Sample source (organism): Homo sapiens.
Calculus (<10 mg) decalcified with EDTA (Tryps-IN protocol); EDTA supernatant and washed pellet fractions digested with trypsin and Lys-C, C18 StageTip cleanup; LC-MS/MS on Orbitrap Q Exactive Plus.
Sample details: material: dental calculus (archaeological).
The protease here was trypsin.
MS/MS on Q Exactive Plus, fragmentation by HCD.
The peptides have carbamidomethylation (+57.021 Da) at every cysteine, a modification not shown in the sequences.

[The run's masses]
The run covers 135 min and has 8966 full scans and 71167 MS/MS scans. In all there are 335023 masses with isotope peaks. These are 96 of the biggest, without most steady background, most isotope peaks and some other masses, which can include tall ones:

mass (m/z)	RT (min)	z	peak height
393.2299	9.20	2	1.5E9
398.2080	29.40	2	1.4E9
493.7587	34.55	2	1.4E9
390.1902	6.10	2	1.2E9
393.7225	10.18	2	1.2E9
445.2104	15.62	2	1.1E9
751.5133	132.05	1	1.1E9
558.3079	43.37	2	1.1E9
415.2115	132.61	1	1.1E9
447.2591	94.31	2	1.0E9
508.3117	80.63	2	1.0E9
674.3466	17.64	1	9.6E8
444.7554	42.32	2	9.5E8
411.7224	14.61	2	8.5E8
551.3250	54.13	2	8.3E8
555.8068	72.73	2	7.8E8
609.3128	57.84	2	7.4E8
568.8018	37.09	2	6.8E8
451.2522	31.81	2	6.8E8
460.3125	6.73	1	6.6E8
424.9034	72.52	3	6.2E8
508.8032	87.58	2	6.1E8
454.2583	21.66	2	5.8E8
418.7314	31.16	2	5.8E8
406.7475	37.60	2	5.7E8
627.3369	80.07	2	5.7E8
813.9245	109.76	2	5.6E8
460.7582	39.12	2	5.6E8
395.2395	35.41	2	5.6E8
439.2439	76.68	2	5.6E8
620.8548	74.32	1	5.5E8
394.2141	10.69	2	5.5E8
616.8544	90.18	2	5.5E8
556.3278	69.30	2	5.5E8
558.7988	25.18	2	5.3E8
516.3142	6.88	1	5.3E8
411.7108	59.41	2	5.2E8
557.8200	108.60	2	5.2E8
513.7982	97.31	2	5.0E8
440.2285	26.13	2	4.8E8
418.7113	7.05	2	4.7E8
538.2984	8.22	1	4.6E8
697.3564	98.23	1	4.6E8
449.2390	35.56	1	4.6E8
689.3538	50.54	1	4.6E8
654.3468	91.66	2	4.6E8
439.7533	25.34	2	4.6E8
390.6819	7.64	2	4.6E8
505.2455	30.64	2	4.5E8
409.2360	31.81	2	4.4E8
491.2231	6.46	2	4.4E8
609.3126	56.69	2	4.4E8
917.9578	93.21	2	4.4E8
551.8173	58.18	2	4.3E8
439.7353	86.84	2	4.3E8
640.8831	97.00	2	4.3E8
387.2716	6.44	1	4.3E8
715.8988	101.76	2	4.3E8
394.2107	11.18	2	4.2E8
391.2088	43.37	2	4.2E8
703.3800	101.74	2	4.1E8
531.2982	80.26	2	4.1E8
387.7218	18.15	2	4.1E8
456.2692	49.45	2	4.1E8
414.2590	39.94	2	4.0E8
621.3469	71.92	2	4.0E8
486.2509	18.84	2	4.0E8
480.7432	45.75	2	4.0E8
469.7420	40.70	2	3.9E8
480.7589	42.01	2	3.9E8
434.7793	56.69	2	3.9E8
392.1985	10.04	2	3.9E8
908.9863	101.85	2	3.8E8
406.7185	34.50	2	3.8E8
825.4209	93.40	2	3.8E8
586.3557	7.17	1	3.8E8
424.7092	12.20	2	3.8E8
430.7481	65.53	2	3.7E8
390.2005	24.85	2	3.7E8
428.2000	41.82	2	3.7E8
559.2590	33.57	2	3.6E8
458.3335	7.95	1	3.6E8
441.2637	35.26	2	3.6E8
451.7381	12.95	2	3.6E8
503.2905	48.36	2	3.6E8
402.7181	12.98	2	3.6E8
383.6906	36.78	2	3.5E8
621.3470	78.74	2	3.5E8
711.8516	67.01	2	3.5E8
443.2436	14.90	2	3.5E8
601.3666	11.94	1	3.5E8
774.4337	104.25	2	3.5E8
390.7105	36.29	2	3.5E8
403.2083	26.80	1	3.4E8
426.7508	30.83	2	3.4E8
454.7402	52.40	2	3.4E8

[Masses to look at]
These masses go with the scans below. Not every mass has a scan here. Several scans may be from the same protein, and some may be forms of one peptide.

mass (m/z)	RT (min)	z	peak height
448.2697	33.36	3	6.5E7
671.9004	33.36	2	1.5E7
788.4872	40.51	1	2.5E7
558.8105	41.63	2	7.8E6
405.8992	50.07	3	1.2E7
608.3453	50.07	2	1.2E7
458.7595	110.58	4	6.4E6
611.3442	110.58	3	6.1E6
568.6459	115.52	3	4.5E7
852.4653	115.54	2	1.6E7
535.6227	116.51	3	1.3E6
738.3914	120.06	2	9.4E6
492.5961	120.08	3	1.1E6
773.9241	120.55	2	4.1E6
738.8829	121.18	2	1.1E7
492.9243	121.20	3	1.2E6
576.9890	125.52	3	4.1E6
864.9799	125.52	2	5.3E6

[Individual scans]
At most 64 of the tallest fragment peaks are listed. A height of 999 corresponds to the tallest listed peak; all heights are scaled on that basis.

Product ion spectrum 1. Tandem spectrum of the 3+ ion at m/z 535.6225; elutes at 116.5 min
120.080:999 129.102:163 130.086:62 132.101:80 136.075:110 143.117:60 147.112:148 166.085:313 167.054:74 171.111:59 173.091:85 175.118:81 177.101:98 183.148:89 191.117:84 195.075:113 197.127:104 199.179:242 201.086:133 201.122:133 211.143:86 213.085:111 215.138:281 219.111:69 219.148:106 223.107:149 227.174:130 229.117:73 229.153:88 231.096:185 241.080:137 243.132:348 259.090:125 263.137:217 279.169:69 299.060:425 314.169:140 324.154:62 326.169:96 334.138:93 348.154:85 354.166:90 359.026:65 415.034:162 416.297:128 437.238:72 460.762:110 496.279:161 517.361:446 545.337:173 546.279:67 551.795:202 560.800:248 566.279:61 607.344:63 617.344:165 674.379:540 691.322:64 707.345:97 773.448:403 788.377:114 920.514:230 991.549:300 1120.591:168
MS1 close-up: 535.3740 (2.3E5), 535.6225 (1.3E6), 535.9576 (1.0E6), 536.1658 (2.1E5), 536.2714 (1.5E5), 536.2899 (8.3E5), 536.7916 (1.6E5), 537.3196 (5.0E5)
Fragment matches: y1 +K (147.112); y3 +LR (416.297); y4 +E (545.337); y5 +Q[Deamidated] (674.379); y6 +V (773.448); y7 +F (920.514); y7++ (460.762); y8 +A (991.549); y8++ (496.279); y9 +E (1120.591); y9++ (560.800); y10++ +I (617.344); b2 +EE (259.090); y1-H2O (129.102); y1-NH3 (130.086); y9-H2O++ (551.795); b2-H2O (241.080); b3-H2O (354.166); a2 (231.096); int. EA-CO (173.091); int. AF-CO (191.117); int. II-CO (199.179); int. EA (201.086); int. VQ[Deamidated]-CO (201.122); int. EI-CO (215.138); int. AF (219.111); int. II (227.174); int. VQ[Deamidated] (229.117); int. EI (243.132); int. IEA (314.169); int. EAF (348.154); imm F (120.080)
Assignment: EEIIEAFVQ[Deamidated]ELRK
Estimated confidence: confident
Lower-ranked matches: none found
Protein: Vasodilator-stimulated phosphoprotein (VASP, P50552)

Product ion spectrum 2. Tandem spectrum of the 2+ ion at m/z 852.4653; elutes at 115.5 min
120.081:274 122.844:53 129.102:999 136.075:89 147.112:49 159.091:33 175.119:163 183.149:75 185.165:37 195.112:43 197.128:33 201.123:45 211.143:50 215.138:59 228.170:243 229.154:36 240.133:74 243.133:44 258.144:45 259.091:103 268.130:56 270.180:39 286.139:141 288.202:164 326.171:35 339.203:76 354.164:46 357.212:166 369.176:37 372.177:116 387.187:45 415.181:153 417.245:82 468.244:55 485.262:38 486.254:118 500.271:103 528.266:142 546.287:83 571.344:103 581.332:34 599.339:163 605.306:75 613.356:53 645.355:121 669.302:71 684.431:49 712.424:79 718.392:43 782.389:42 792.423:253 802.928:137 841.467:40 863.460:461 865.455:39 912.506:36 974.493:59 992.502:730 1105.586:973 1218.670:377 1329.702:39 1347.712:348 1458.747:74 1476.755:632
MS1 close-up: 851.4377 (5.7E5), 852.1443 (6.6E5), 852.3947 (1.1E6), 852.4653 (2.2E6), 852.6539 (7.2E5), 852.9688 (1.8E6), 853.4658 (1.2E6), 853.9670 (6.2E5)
Fragment matches: y1 +R (175.119); y2 +L (288.202); y3 +E (417.245); y4 +Q[Deamidated] (546.287); y5 +V (645.355); y6 +F (792.423); y7 +A (863.460); y8 +E (992.502); y9 +I (1105.586); y10 +I (1218.670); y11 +E (1347.712); y12 +E (1476.755); y13++ +K (802.928); b2 +VK (228.170); b3 +E (357.212); b4 +E (486.254); b5 +I (599.339); b6 +I (712.424); b7 +E (841.467); b8 +A (912.506); y8-H2O (974.493); y11-H2O (1329.702); y12-H2O (1458.747); b2-NH3 (211.143); b3-H2O (339.203); b4-H2O (468.244); b5-H2O (581.332); a5 (571.344); a6 (684.431); int. EI-CO (215.138); int. KE-H2O (240.133); int. EI (243.133); int. KE (258.144); int. EE (259.091); int. EEI-H2O (354.164); int. KEE-H2O (369.176); int. EEI (372.177); int. KEE (387.187); int. EEII (485.262); int. KEEI (500.271); imm F (120.081)
Assignment: VKEEIIEAFVQ[Deamidated]ELR
Estimated confidence: confident
Lower-ranked matches: none found
Protein: Vasodilator-stimulated phosphoprotein (VASP, P50552)

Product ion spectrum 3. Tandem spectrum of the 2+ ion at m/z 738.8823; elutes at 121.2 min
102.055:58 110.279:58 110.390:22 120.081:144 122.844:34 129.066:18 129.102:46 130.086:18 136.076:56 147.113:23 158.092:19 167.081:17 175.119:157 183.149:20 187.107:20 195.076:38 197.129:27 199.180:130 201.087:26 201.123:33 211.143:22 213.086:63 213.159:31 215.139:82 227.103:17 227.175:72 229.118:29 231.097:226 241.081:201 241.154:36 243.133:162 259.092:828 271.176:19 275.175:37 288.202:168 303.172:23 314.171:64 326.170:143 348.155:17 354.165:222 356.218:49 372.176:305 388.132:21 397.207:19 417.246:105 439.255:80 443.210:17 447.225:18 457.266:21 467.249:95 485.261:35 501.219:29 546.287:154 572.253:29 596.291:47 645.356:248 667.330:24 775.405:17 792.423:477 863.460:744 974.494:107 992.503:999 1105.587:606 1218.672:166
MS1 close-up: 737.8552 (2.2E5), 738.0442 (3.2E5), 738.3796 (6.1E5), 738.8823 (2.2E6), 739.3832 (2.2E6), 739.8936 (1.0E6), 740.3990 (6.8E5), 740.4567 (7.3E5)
Compared with scan 1, the neutral mass is about 128.10 Da lighter. Recurring here: that scan's b2. Shifted by that mass: scan 1's y3 to 288.202 (y2 here), y4 to 417.246 (y3 here), y5 to 546.287 (y4 here), y6 to 645.356 (y5 here), y7 to 792.423 (y6 here).
Fragment matches: y1 +R (175.119); y2 +L (288.202); y3 +E (417.246); y4 +Q[Deamidated] (546.287); y5 +V (645.356); y6 +F (792.423); y7 +A (863.460); y8 +E (992.503); y9 +I (1105.587); y10 +I (1218.672); b2 +EE (259.092); b3 +I (372.176); b4 +I (485.261); y1-NH3 (158.092); y2-NH3 (271.176); y8-H2O (974.494); b2-H2O (241.081); b3-H2O (354.165); b4-H2O (467.249); b5-H2O (596.291); b6-H2O (667.330); a1 (102.055); a2 (231.097); a4 (457.266); int. II-CO (199.180); int. EA (201.087); int. VQ[Deamidated]-CO (201.123); int. EI-CO (215.139); int. II (227.175); int. VQ[Deamidated] (229.118); int. EI (243.133); int. IEA (314.171); int. EAF (348.155); int. EII (356.218); int. EAFV (447.225); imm F (120.081)
Assignment: EEIIEAFVQ[Deamidated]ELR
Estimated confidence: confident
Lower-ranked matches: none found
Protein: Vasodilator-stimulated phosphoprotein (VASP, P50552)

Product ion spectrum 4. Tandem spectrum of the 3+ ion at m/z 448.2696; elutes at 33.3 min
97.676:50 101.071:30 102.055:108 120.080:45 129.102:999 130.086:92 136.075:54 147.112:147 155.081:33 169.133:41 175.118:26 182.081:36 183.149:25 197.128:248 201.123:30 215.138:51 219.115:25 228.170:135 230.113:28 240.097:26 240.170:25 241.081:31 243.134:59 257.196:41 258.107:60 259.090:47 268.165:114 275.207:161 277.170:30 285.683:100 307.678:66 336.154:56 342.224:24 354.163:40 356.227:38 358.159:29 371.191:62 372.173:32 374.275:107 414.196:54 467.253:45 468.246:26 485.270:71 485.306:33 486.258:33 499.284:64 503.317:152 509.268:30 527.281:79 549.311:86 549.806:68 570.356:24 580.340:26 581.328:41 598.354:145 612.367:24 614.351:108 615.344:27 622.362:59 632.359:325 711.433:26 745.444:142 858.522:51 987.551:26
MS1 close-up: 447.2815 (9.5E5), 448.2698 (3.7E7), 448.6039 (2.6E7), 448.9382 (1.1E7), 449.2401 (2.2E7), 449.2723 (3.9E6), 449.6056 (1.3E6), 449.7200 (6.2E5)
Fragment matches: y1 +K (147.112); y2 +K (275.207); y3 +V (374.275); y4 +E (503.317); y5 +E (632.359); y6 +L (745.444); y7 +L (858.522); y10++ +KQE (622.362); b2 +VK (228.170); b3 +Q (356.227); b4 +E (485.270); b5 +L (598.354); b6 +L (711.433); y1-H2O (129.102); y1-NH3 (130.086); y2-H2O (257.196); y4-H2O (485.306); y5-H2O (614.351); y5-H2O++ (307.678); y9-H2O++ (549.311); y9-NH3++ (549.806); b4-NH3 (468.246); b5-H2O (580.340); b5-NH3 (581.328); a5 (570.356); int. EL-CO (215.138); int. QE-CO (230.113); int. QE-H2O (240.097); int. EE-H2O (241.081); int. EL (243.134); int. QE (258.107); int. EE (259.090); int. LEE-H2O (354.163); int. EEV (358.159); int. QEL (371.191); int. LEE (372.173); int. KQEL (499.284); imm Q (101.071); imm E (102.055)
Assignment: VKQELLEEVKK
Estimated confidence: confident
Lower-ranked matches: none found
Protein: Vasodilator-stimulated phosphoprotein (VASP, P50552)

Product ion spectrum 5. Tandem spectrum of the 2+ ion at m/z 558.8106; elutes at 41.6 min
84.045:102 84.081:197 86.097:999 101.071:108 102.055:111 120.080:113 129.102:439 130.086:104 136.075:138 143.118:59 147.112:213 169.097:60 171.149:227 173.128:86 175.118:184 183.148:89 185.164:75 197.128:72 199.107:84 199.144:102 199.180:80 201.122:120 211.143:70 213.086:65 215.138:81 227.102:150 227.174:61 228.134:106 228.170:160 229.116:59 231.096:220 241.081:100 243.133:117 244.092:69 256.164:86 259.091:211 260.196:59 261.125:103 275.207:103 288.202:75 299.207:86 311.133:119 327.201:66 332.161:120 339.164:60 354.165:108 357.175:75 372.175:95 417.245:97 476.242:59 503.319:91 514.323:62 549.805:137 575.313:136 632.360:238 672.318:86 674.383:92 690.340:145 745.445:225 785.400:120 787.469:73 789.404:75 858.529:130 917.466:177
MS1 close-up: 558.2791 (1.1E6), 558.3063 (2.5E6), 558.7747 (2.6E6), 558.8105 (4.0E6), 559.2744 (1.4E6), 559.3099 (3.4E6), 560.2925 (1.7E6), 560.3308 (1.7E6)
Relative to scan 4, this peptide measures about 226.18 Da lighter. The peaks in common include that scan's y1, y2, y4, y5, y6 and y7. Moved by the same mass: that scan's b4 to 259.091 (b2 here), b5 to 372.175 (b3 here).
Fragment matches: y1 +K (147.112); y2 +K (275.207); y4 +EV (503.319); y5 +E (632.360); y6 +L (745.445); y7 +L (858.529); b2 +Q[Deamidated]E (259.091); b3 +L (372.175); y1-H2O (129.102); y1-NH3 (130.086); b2-H2O (241.081); b3-H2O (354.165); a1 (102.055); a2 (231.096); parent-H2O++ (549.805); imm E-H2O (84.045); imm K-NH3 (84.081); imm L/I (86.097)
Assignment: Q[Deamidated]ELLEEVKK
Estimated confidence: confident
Lower-ranked matches: none found
Protein: Vasodilator-stimulated phosphoprotein (VASP, P50552)

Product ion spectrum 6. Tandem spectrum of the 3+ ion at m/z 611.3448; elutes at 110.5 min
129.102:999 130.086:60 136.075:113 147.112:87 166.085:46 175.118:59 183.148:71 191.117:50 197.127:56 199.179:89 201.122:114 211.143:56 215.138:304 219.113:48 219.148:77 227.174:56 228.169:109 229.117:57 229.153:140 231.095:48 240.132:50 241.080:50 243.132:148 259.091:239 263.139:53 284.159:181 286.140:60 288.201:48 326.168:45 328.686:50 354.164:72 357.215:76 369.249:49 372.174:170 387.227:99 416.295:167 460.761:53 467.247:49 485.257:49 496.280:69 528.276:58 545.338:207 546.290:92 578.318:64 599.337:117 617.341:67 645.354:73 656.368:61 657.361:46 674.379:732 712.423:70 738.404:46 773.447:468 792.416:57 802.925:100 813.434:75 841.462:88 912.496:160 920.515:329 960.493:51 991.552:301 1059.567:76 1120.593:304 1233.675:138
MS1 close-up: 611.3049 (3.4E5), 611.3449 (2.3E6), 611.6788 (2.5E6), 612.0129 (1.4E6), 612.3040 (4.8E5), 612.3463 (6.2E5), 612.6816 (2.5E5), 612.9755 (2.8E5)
Against scan 2, the neutral mass is about 128.10 Da heavier. Shared peaks include scan 2's b2, b3, b5, b6, b7 and b8. Moved by the same mass: that scan's y2 to 416.295 (y3 here), y3 to 545.338 (y4 here), y4 to 674.379 (y5 here), y5 to 773.447 (y6 here), y6 to 920.515 (y7 here).
Fragment matches: y1 +K (147.112); y3 +LR (416.295); y4 +E (545.338); y5 +Q[Deamidated] (674.379); y6 +V (773.447); y6++ (387.227); y7 +F (920.515); y7++ (460.761); y8 +A (991.552); y8++ (496.280); y9 +E (1120.593); y10 +I (1233.675); y10++ (617.341); y12++ +EI (738.404); y13++ +E (802.925); y14+++ +K (578.318); b2 +VK (228.169); b3 +E (357.215); b5 +EI (599.337); b6 +I (712.423); b7 +E (841.462); b8 +A (912.496); b9 +F (1059.567); y1-H2O (129.102); y1-NH3 (130.086); y5-H2O (656.368); y5-H2O++ (328.686); b2-NH3 (211.143); int. AF-CO (191.117); int. II-CO (199.179); int. VQ[Deamidated]-CO (201.122); int. EI-CO (215.138); int. AF (219.113); int. II (227.174); int. VQ[Deamidated] (229.117); int. EE-CO (231.095); int. EE-H2O (241.080); int. EI (243.132); int. EE (259.091); int. EEI-H2O (354.164); int. EEI (372.174); int. EEII (485.257); int. Q[Deamidated]ELR (528.276)
Assignment: VKEEIIEAFVQ[Deamidated]ELRK
Estimated confidence: confident
Lower-ranked matches: none found
Protein: Vasodilator-stimulated phosphoprotein (VASP, P50552)

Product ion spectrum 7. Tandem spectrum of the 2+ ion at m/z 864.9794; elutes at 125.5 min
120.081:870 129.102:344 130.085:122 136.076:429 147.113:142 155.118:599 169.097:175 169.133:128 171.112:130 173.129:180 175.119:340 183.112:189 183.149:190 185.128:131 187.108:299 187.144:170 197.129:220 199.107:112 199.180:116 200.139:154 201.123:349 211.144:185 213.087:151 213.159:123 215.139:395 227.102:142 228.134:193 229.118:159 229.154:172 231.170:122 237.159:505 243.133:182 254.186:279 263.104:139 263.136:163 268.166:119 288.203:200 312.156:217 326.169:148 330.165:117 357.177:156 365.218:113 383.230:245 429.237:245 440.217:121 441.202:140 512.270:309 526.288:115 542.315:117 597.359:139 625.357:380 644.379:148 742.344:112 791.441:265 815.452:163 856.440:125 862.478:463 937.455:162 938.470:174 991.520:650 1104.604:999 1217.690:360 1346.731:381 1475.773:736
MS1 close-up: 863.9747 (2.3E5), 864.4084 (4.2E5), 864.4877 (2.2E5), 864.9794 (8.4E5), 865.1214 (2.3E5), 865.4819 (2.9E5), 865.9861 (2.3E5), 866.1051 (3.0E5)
Fragment matches: y1 +R (175.119); y2 +L (288.203); y6 (791.441); y7 +A (862.478); y8 +E (991.520); y9 +I (1104.604); y10 +I (1217.690); y11 +E (1346.731); y12 +E (1475.773); b2 +[Delta:H(2)C(2)]-VK (254.186); b3 +E (383.230); b4 +E (512.270); b5 +I (625.357); b2-NH3 (237.159); b3-H2O (365.218); a5 (597.359); int. VQ-CO (200.139); int. EI-CO (215.139); int. VQ (228.134); int. EI (243.133); int. VQE (357.177); imm F (120.081)
Assignment: [Delta:H(2)C(2)]-VKEEIIEAFVQELR
Estimated confidence: fairly confident
Lower-ranked matches: none found
Protein: Vasodilator-stimulated phosphoprotein (VASP, P50552)

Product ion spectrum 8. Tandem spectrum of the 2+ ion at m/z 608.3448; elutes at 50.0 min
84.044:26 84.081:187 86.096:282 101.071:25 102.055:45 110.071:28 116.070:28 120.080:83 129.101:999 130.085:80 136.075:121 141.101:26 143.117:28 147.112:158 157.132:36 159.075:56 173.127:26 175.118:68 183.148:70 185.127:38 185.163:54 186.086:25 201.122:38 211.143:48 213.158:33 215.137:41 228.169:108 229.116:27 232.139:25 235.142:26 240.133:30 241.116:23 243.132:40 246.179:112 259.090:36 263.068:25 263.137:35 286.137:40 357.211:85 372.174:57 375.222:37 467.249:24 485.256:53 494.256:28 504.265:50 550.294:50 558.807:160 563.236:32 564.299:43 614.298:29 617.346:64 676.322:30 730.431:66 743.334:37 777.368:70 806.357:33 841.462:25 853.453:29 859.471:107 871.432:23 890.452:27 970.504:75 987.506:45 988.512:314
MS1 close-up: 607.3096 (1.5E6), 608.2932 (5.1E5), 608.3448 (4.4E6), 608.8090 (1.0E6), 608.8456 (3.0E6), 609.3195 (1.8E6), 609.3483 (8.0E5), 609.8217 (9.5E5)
Compared with scan 4, the neutral mass is about 127.11 Da lighter. Shared peaks include scan 4's b2 and y1. Moved by the same mass, divided by the ion's charge: scan 4's y10++ to 558.807 (y9++ here).
Fragment matches: y1 +K (147.112); y2 +V (246.179); y3 +E (375.222); y4 +E (504.265); y5 +L (617.346); y6 +L (730.431); y7 +E (859.471); y8 +Q[Deamidated] (988.512); y9++ +K (558.807); b2 +VK (228.169); b3 +Q[Deamidated] (357.211); b7 (841.462); b8 +E (970.504); y1-H2O (129.101); y1-NH3 (130.085); y9-NH3++ (550.294); b2-NH3 (211.143); int. Q[Deamidated]EL (372.174); int. Q[Deamidated]ELL (485.256); imm E-H2O (84.044); imm K-NH3 (84.081); imm L/I (86.096); imm E (102.055)
Assignment: VKQ[Deamidated]ELLEEVK
Estimated confidence: confident
Lower-ranked matches: none found
Protein: Vasodilator-stimulated phosphoprotein (VASP, P50552)

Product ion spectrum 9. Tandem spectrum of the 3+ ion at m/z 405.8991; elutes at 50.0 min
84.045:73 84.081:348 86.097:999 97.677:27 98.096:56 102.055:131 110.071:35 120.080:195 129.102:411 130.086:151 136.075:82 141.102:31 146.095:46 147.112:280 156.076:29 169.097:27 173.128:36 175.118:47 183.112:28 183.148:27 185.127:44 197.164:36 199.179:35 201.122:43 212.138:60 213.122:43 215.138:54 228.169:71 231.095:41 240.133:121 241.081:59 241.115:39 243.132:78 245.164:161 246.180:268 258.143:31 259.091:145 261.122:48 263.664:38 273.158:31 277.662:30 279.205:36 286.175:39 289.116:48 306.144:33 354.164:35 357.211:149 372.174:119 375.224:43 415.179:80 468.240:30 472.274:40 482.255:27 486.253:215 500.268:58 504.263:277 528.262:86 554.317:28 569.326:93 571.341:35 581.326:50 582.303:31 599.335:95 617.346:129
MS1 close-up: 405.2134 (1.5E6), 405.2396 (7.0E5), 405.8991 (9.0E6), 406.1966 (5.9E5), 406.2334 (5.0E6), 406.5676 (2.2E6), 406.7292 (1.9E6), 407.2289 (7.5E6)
The same neutral mass as scan 8, in a different charge state and at about the same time. Recurring here: that scan's b2, b3, y1, y2, y3, y4 and y5.
Fragment matches: y1 +K (147.112); y2 +V (246.180); y3 +E (375.224); y4 +E (504.263); y5 +L (617.346); b2 +VK (228.169); b3 +Q[Deamidated] (357.211); b4 +E (486.253); b5 +L (599.335); y1-H2O (129.102); y1-NH3 (130.086); b4-H2O (468.240); b5-H2O (581.326); a5 (571.341); int. EL-CO (215.138); int. Q[Deamidated]E-CO (231.095); int. Q[Deamidated]E-H2O (241.081); int. EL (243.132); int. KQ[Deamidated] (258.143); int. Q[Deamidated]E (259.091); int. Q[Deamidated]EL-H2O (354.164); int. Q[Deamidated]EL (372.174); int. KQ[Deamidated]EL (500.268); imm E-H2O (84.045); imm K-NH3 (84.081); imm L/I (86.097); imm E (102.055)
Assignment: VKQ[Deamidated]ELLEEVK
Estimated confidence: fairly confident
Lower-ranked matches: none found
Protein: Vasodilator-stimulated phosphoprotein (VASP, P50552)

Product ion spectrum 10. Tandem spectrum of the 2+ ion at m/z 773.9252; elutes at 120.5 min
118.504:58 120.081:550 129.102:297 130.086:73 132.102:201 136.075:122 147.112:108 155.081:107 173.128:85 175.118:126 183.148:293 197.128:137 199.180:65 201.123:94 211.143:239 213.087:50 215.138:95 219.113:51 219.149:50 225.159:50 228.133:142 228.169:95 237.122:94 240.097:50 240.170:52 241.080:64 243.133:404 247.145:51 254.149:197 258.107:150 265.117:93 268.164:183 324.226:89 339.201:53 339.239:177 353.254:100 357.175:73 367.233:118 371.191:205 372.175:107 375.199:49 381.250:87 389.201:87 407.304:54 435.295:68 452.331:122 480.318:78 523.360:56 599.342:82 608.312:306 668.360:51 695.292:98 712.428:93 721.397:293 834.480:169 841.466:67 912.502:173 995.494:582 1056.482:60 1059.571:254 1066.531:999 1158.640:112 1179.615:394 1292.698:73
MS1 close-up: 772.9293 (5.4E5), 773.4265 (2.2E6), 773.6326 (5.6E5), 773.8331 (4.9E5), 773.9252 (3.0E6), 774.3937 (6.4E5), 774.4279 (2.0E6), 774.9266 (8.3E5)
Compared with scan 2, this peptide measures about 157.08 Da lighter. Shared peaks include that scan's b2, b5, b6, b7 and b8. Moved by the same mass: scan 2's y4 to 389.201 (y3 here).
Fragment matches: y1 +L (132.102); y3 +QE (389.201); b2 +VK (228.169); b5 +EEI (599.342); b6 +I (712.428); b7 +E (841.466); b8 +A (912.502); b9 +F (1059.571); b10 +V (1158.640); y2-H2O (243.133); y3-H2O (371.191); y3-NH3 (372.175); b2-NH3 (211.143); b3-H2O (339.201); int. VQE (357.175); int. FVQ (375.199); imm F (120.081)
Assignment: VKEEIIEAFVQEL
Estimated confidence: confident
Lower-ranked matches: none found
Protein: Vasodilator-stimulated phosphoprotein (VASP, P50552)

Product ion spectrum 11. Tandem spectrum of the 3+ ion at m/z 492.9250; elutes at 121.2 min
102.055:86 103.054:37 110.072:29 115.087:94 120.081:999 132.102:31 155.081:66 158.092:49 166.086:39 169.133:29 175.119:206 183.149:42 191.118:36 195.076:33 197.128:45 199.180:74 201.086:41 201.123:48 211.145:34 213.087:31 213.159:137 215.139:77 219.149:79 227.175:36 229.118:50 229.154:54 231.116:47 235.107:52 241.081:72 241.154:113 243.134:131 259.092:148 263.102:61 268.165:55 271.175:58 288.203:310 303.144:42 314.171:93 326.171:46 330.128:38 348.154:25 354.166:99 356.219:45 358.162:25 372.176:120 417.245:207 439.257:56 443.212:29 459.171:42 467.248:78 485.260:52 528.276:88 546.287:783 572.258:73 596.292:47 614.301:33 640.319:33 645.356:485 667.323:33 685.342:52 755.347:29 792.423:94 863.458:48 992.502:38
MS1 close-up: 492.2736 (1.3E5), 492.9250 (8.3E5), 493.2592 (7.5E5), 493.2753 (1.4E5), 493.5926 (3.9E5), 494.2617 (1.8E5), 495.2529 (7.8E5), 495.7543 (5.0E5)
The same neutral mass as scan 3, at another charge and at about the same time. Recurring here: scan 3's y1, y2, y3, y4, y5, y6, y7 and y8.
Fragment matches: y1 +R (175.119); y2 +L (288.203); y3 +E (417.245); y4 +Q[Deamidated] (546.287); y5 +V (645.356); y6 +F (792.423); y7 +A (863.458); y8 +E (992.502); b2 +EE (259.092); b3 +I (372.176); b4 +I (485.260); b5 +E (614.301); b6 +A (685.342); y1-NH3 (158.092); y2-NH3 (271.175); y4-H2O (528.276); b2-H2O (241.081); b3-H2O (354.166); b4-H2O (467.248); b5-H2O (596.292); b6-H2O (667.323); a1 (102.055); int. II-CO (199.180); int. EA (201.086); int. VQ[Deamidated]-CO (201.123); int. EI-CO (215.139); int. II (227.175); int. VQ[Deamidated] (229.118); int. EI (243.134); int. IEA (314.171); int. EAF (348.154); int. EII (356.219); int. VQ[Deamidated]E (358.162); imm F (120.081)
Assignment: EEIIEAFVQ[Deamidated]ELR
Estimated confidence: confident
Lower-ranked matches: none found
Protein: Vasodilator-stimulated phosphoprotein (VASP, P50552)

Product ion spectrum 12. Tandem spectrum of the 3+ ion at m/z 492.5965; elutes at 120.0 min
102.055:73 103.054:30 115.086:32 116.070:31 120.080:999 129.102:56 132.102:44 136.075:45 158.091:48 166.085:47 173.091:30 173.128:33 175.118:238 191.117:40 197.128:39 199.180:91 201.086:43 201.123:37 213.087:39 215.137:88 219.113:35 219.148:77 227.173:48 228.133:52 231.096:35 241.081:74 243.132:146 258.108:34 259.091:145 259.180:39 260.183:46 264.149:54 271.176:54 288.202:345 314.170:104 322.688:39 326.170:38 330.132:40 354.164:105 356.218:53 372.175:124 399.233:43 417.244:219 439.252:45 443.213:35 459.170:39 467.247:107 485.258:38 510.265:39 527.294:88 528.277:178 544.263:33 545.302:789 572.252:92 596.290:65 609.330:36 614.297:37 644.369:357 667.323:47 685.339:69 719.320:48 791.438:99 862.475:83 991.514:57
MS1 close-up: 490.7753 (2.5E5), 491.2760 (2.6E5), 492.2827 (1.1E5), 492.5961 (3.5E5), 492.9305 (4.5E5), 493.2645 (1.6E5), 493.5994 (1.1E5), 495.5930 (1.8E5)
Against scan 3, the neutral mass is about 0.98 Da lighter. Shared peaks include that scan's b2, b3, b4, y1, y2 and y3. Moved by the same mass: that scan's y4 to 545.302, y5 to 644.369, y6 to 791.438, y7 to 862.475, y8 to 991.514.
Fragment matches: y1 +R (175.118); y2 +L (288.202); y3 +E (417.244); y4 +Q (545.302); y5 +V (644.369); y5++ (322.688); y6 +F (791.438); y7 +A (862.475); y8 +E (991.514); b2 +EE (259.091); b3 +I (372.175); b4 +I (485.258); b5 +E (614.297); b6 +A (685.339); y1-NH3 (158.091); y2-NH3 (271.176); y3-H2O (399.233); y4-H2O (527.294); y4-NH3 (528.277); y4-H2O++ (264.149); b2-H2O (241.081); b3-H2O (354.164); b4-H2O (467.247); b5-H2O (596.290); b6-H2O (667.323); a1 (102.055); a2 (231.096); int. EA-CO (173.091); int. AF-CO (191.117); int. II-CO (199.180); int. EA (201.086); int. EI-CO (215.137); int. AF (219.113); int. II (227.173); int. VQ (228.133); int. EI (243.132); int. QE (258.108); int. IEA (314.170); int. EII (356.218); imm F (120.080)
Assignment: EEIIEAFVQELR
Estimated confidence: confident
Lower-ranked matches: none found
Protein: Vasodilator-stimulated phosphoprotein (VASP, P50552)

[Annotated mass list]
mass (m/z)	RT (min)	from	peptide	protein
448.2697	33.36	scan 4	VKQELLEEVKK	VASP
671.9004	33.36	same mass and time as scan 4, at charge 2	VKQELLEEVKK	VASP
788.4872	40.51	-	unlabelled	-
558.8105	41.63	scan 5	Q[Deamidated]ELLEEVKK	VASP
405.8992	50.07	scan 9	VKQ[Deamidated]ELLEEVK	VASP
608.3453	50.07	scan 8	VKQ[Deamidated]ELLEEVK	VASP
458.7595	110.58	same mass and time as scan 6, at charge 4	VKEEIIEAFVQ[Deamidated]ELRK	VASP
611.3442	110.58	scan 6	VKEEIIEAFVQ[Deamidated]ELRK	VASP
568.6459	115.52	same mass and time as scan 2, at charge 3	VKEEIIEAFVQ[Deamidated]ELR	VASP
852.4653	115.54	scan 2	VKEEIIEAFVQ[Deamidated]ELR	VASP
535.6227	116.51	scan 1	EEIIEAFVQ[Deamidated]ELRK	VASP
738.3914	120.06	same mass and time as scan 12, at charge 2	EEIIEAFVQELR	VASP
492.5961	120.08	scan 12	EEIIEAFVQELR	VASP
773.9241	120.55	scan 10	VKEEIIEAFVQEL	VASP
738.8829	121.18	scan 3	EEIIEAFVQ[Deamidated]ELR	VASP
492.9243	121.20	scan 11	EEIIEAFVQ[Deamidated]ELR	VASP
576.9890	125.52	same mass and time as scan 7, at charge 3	[Delta:H(2)C(2)]-VKEEIIEAFVQELR	VASP
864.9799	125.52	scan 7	[Delta:H(2)C(2)]-VKEEIIEAFVQELR	VASP

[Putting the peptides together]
- Scans 1, 2, 3, 4, 5, 6, 7, 8, 9, 10, 11 and 12: 8 peptides of Vasodilator-stimulated phosphoprotein (VASP, P50552). These scans cover residues 347-357 and 362-376 of its 380 residues.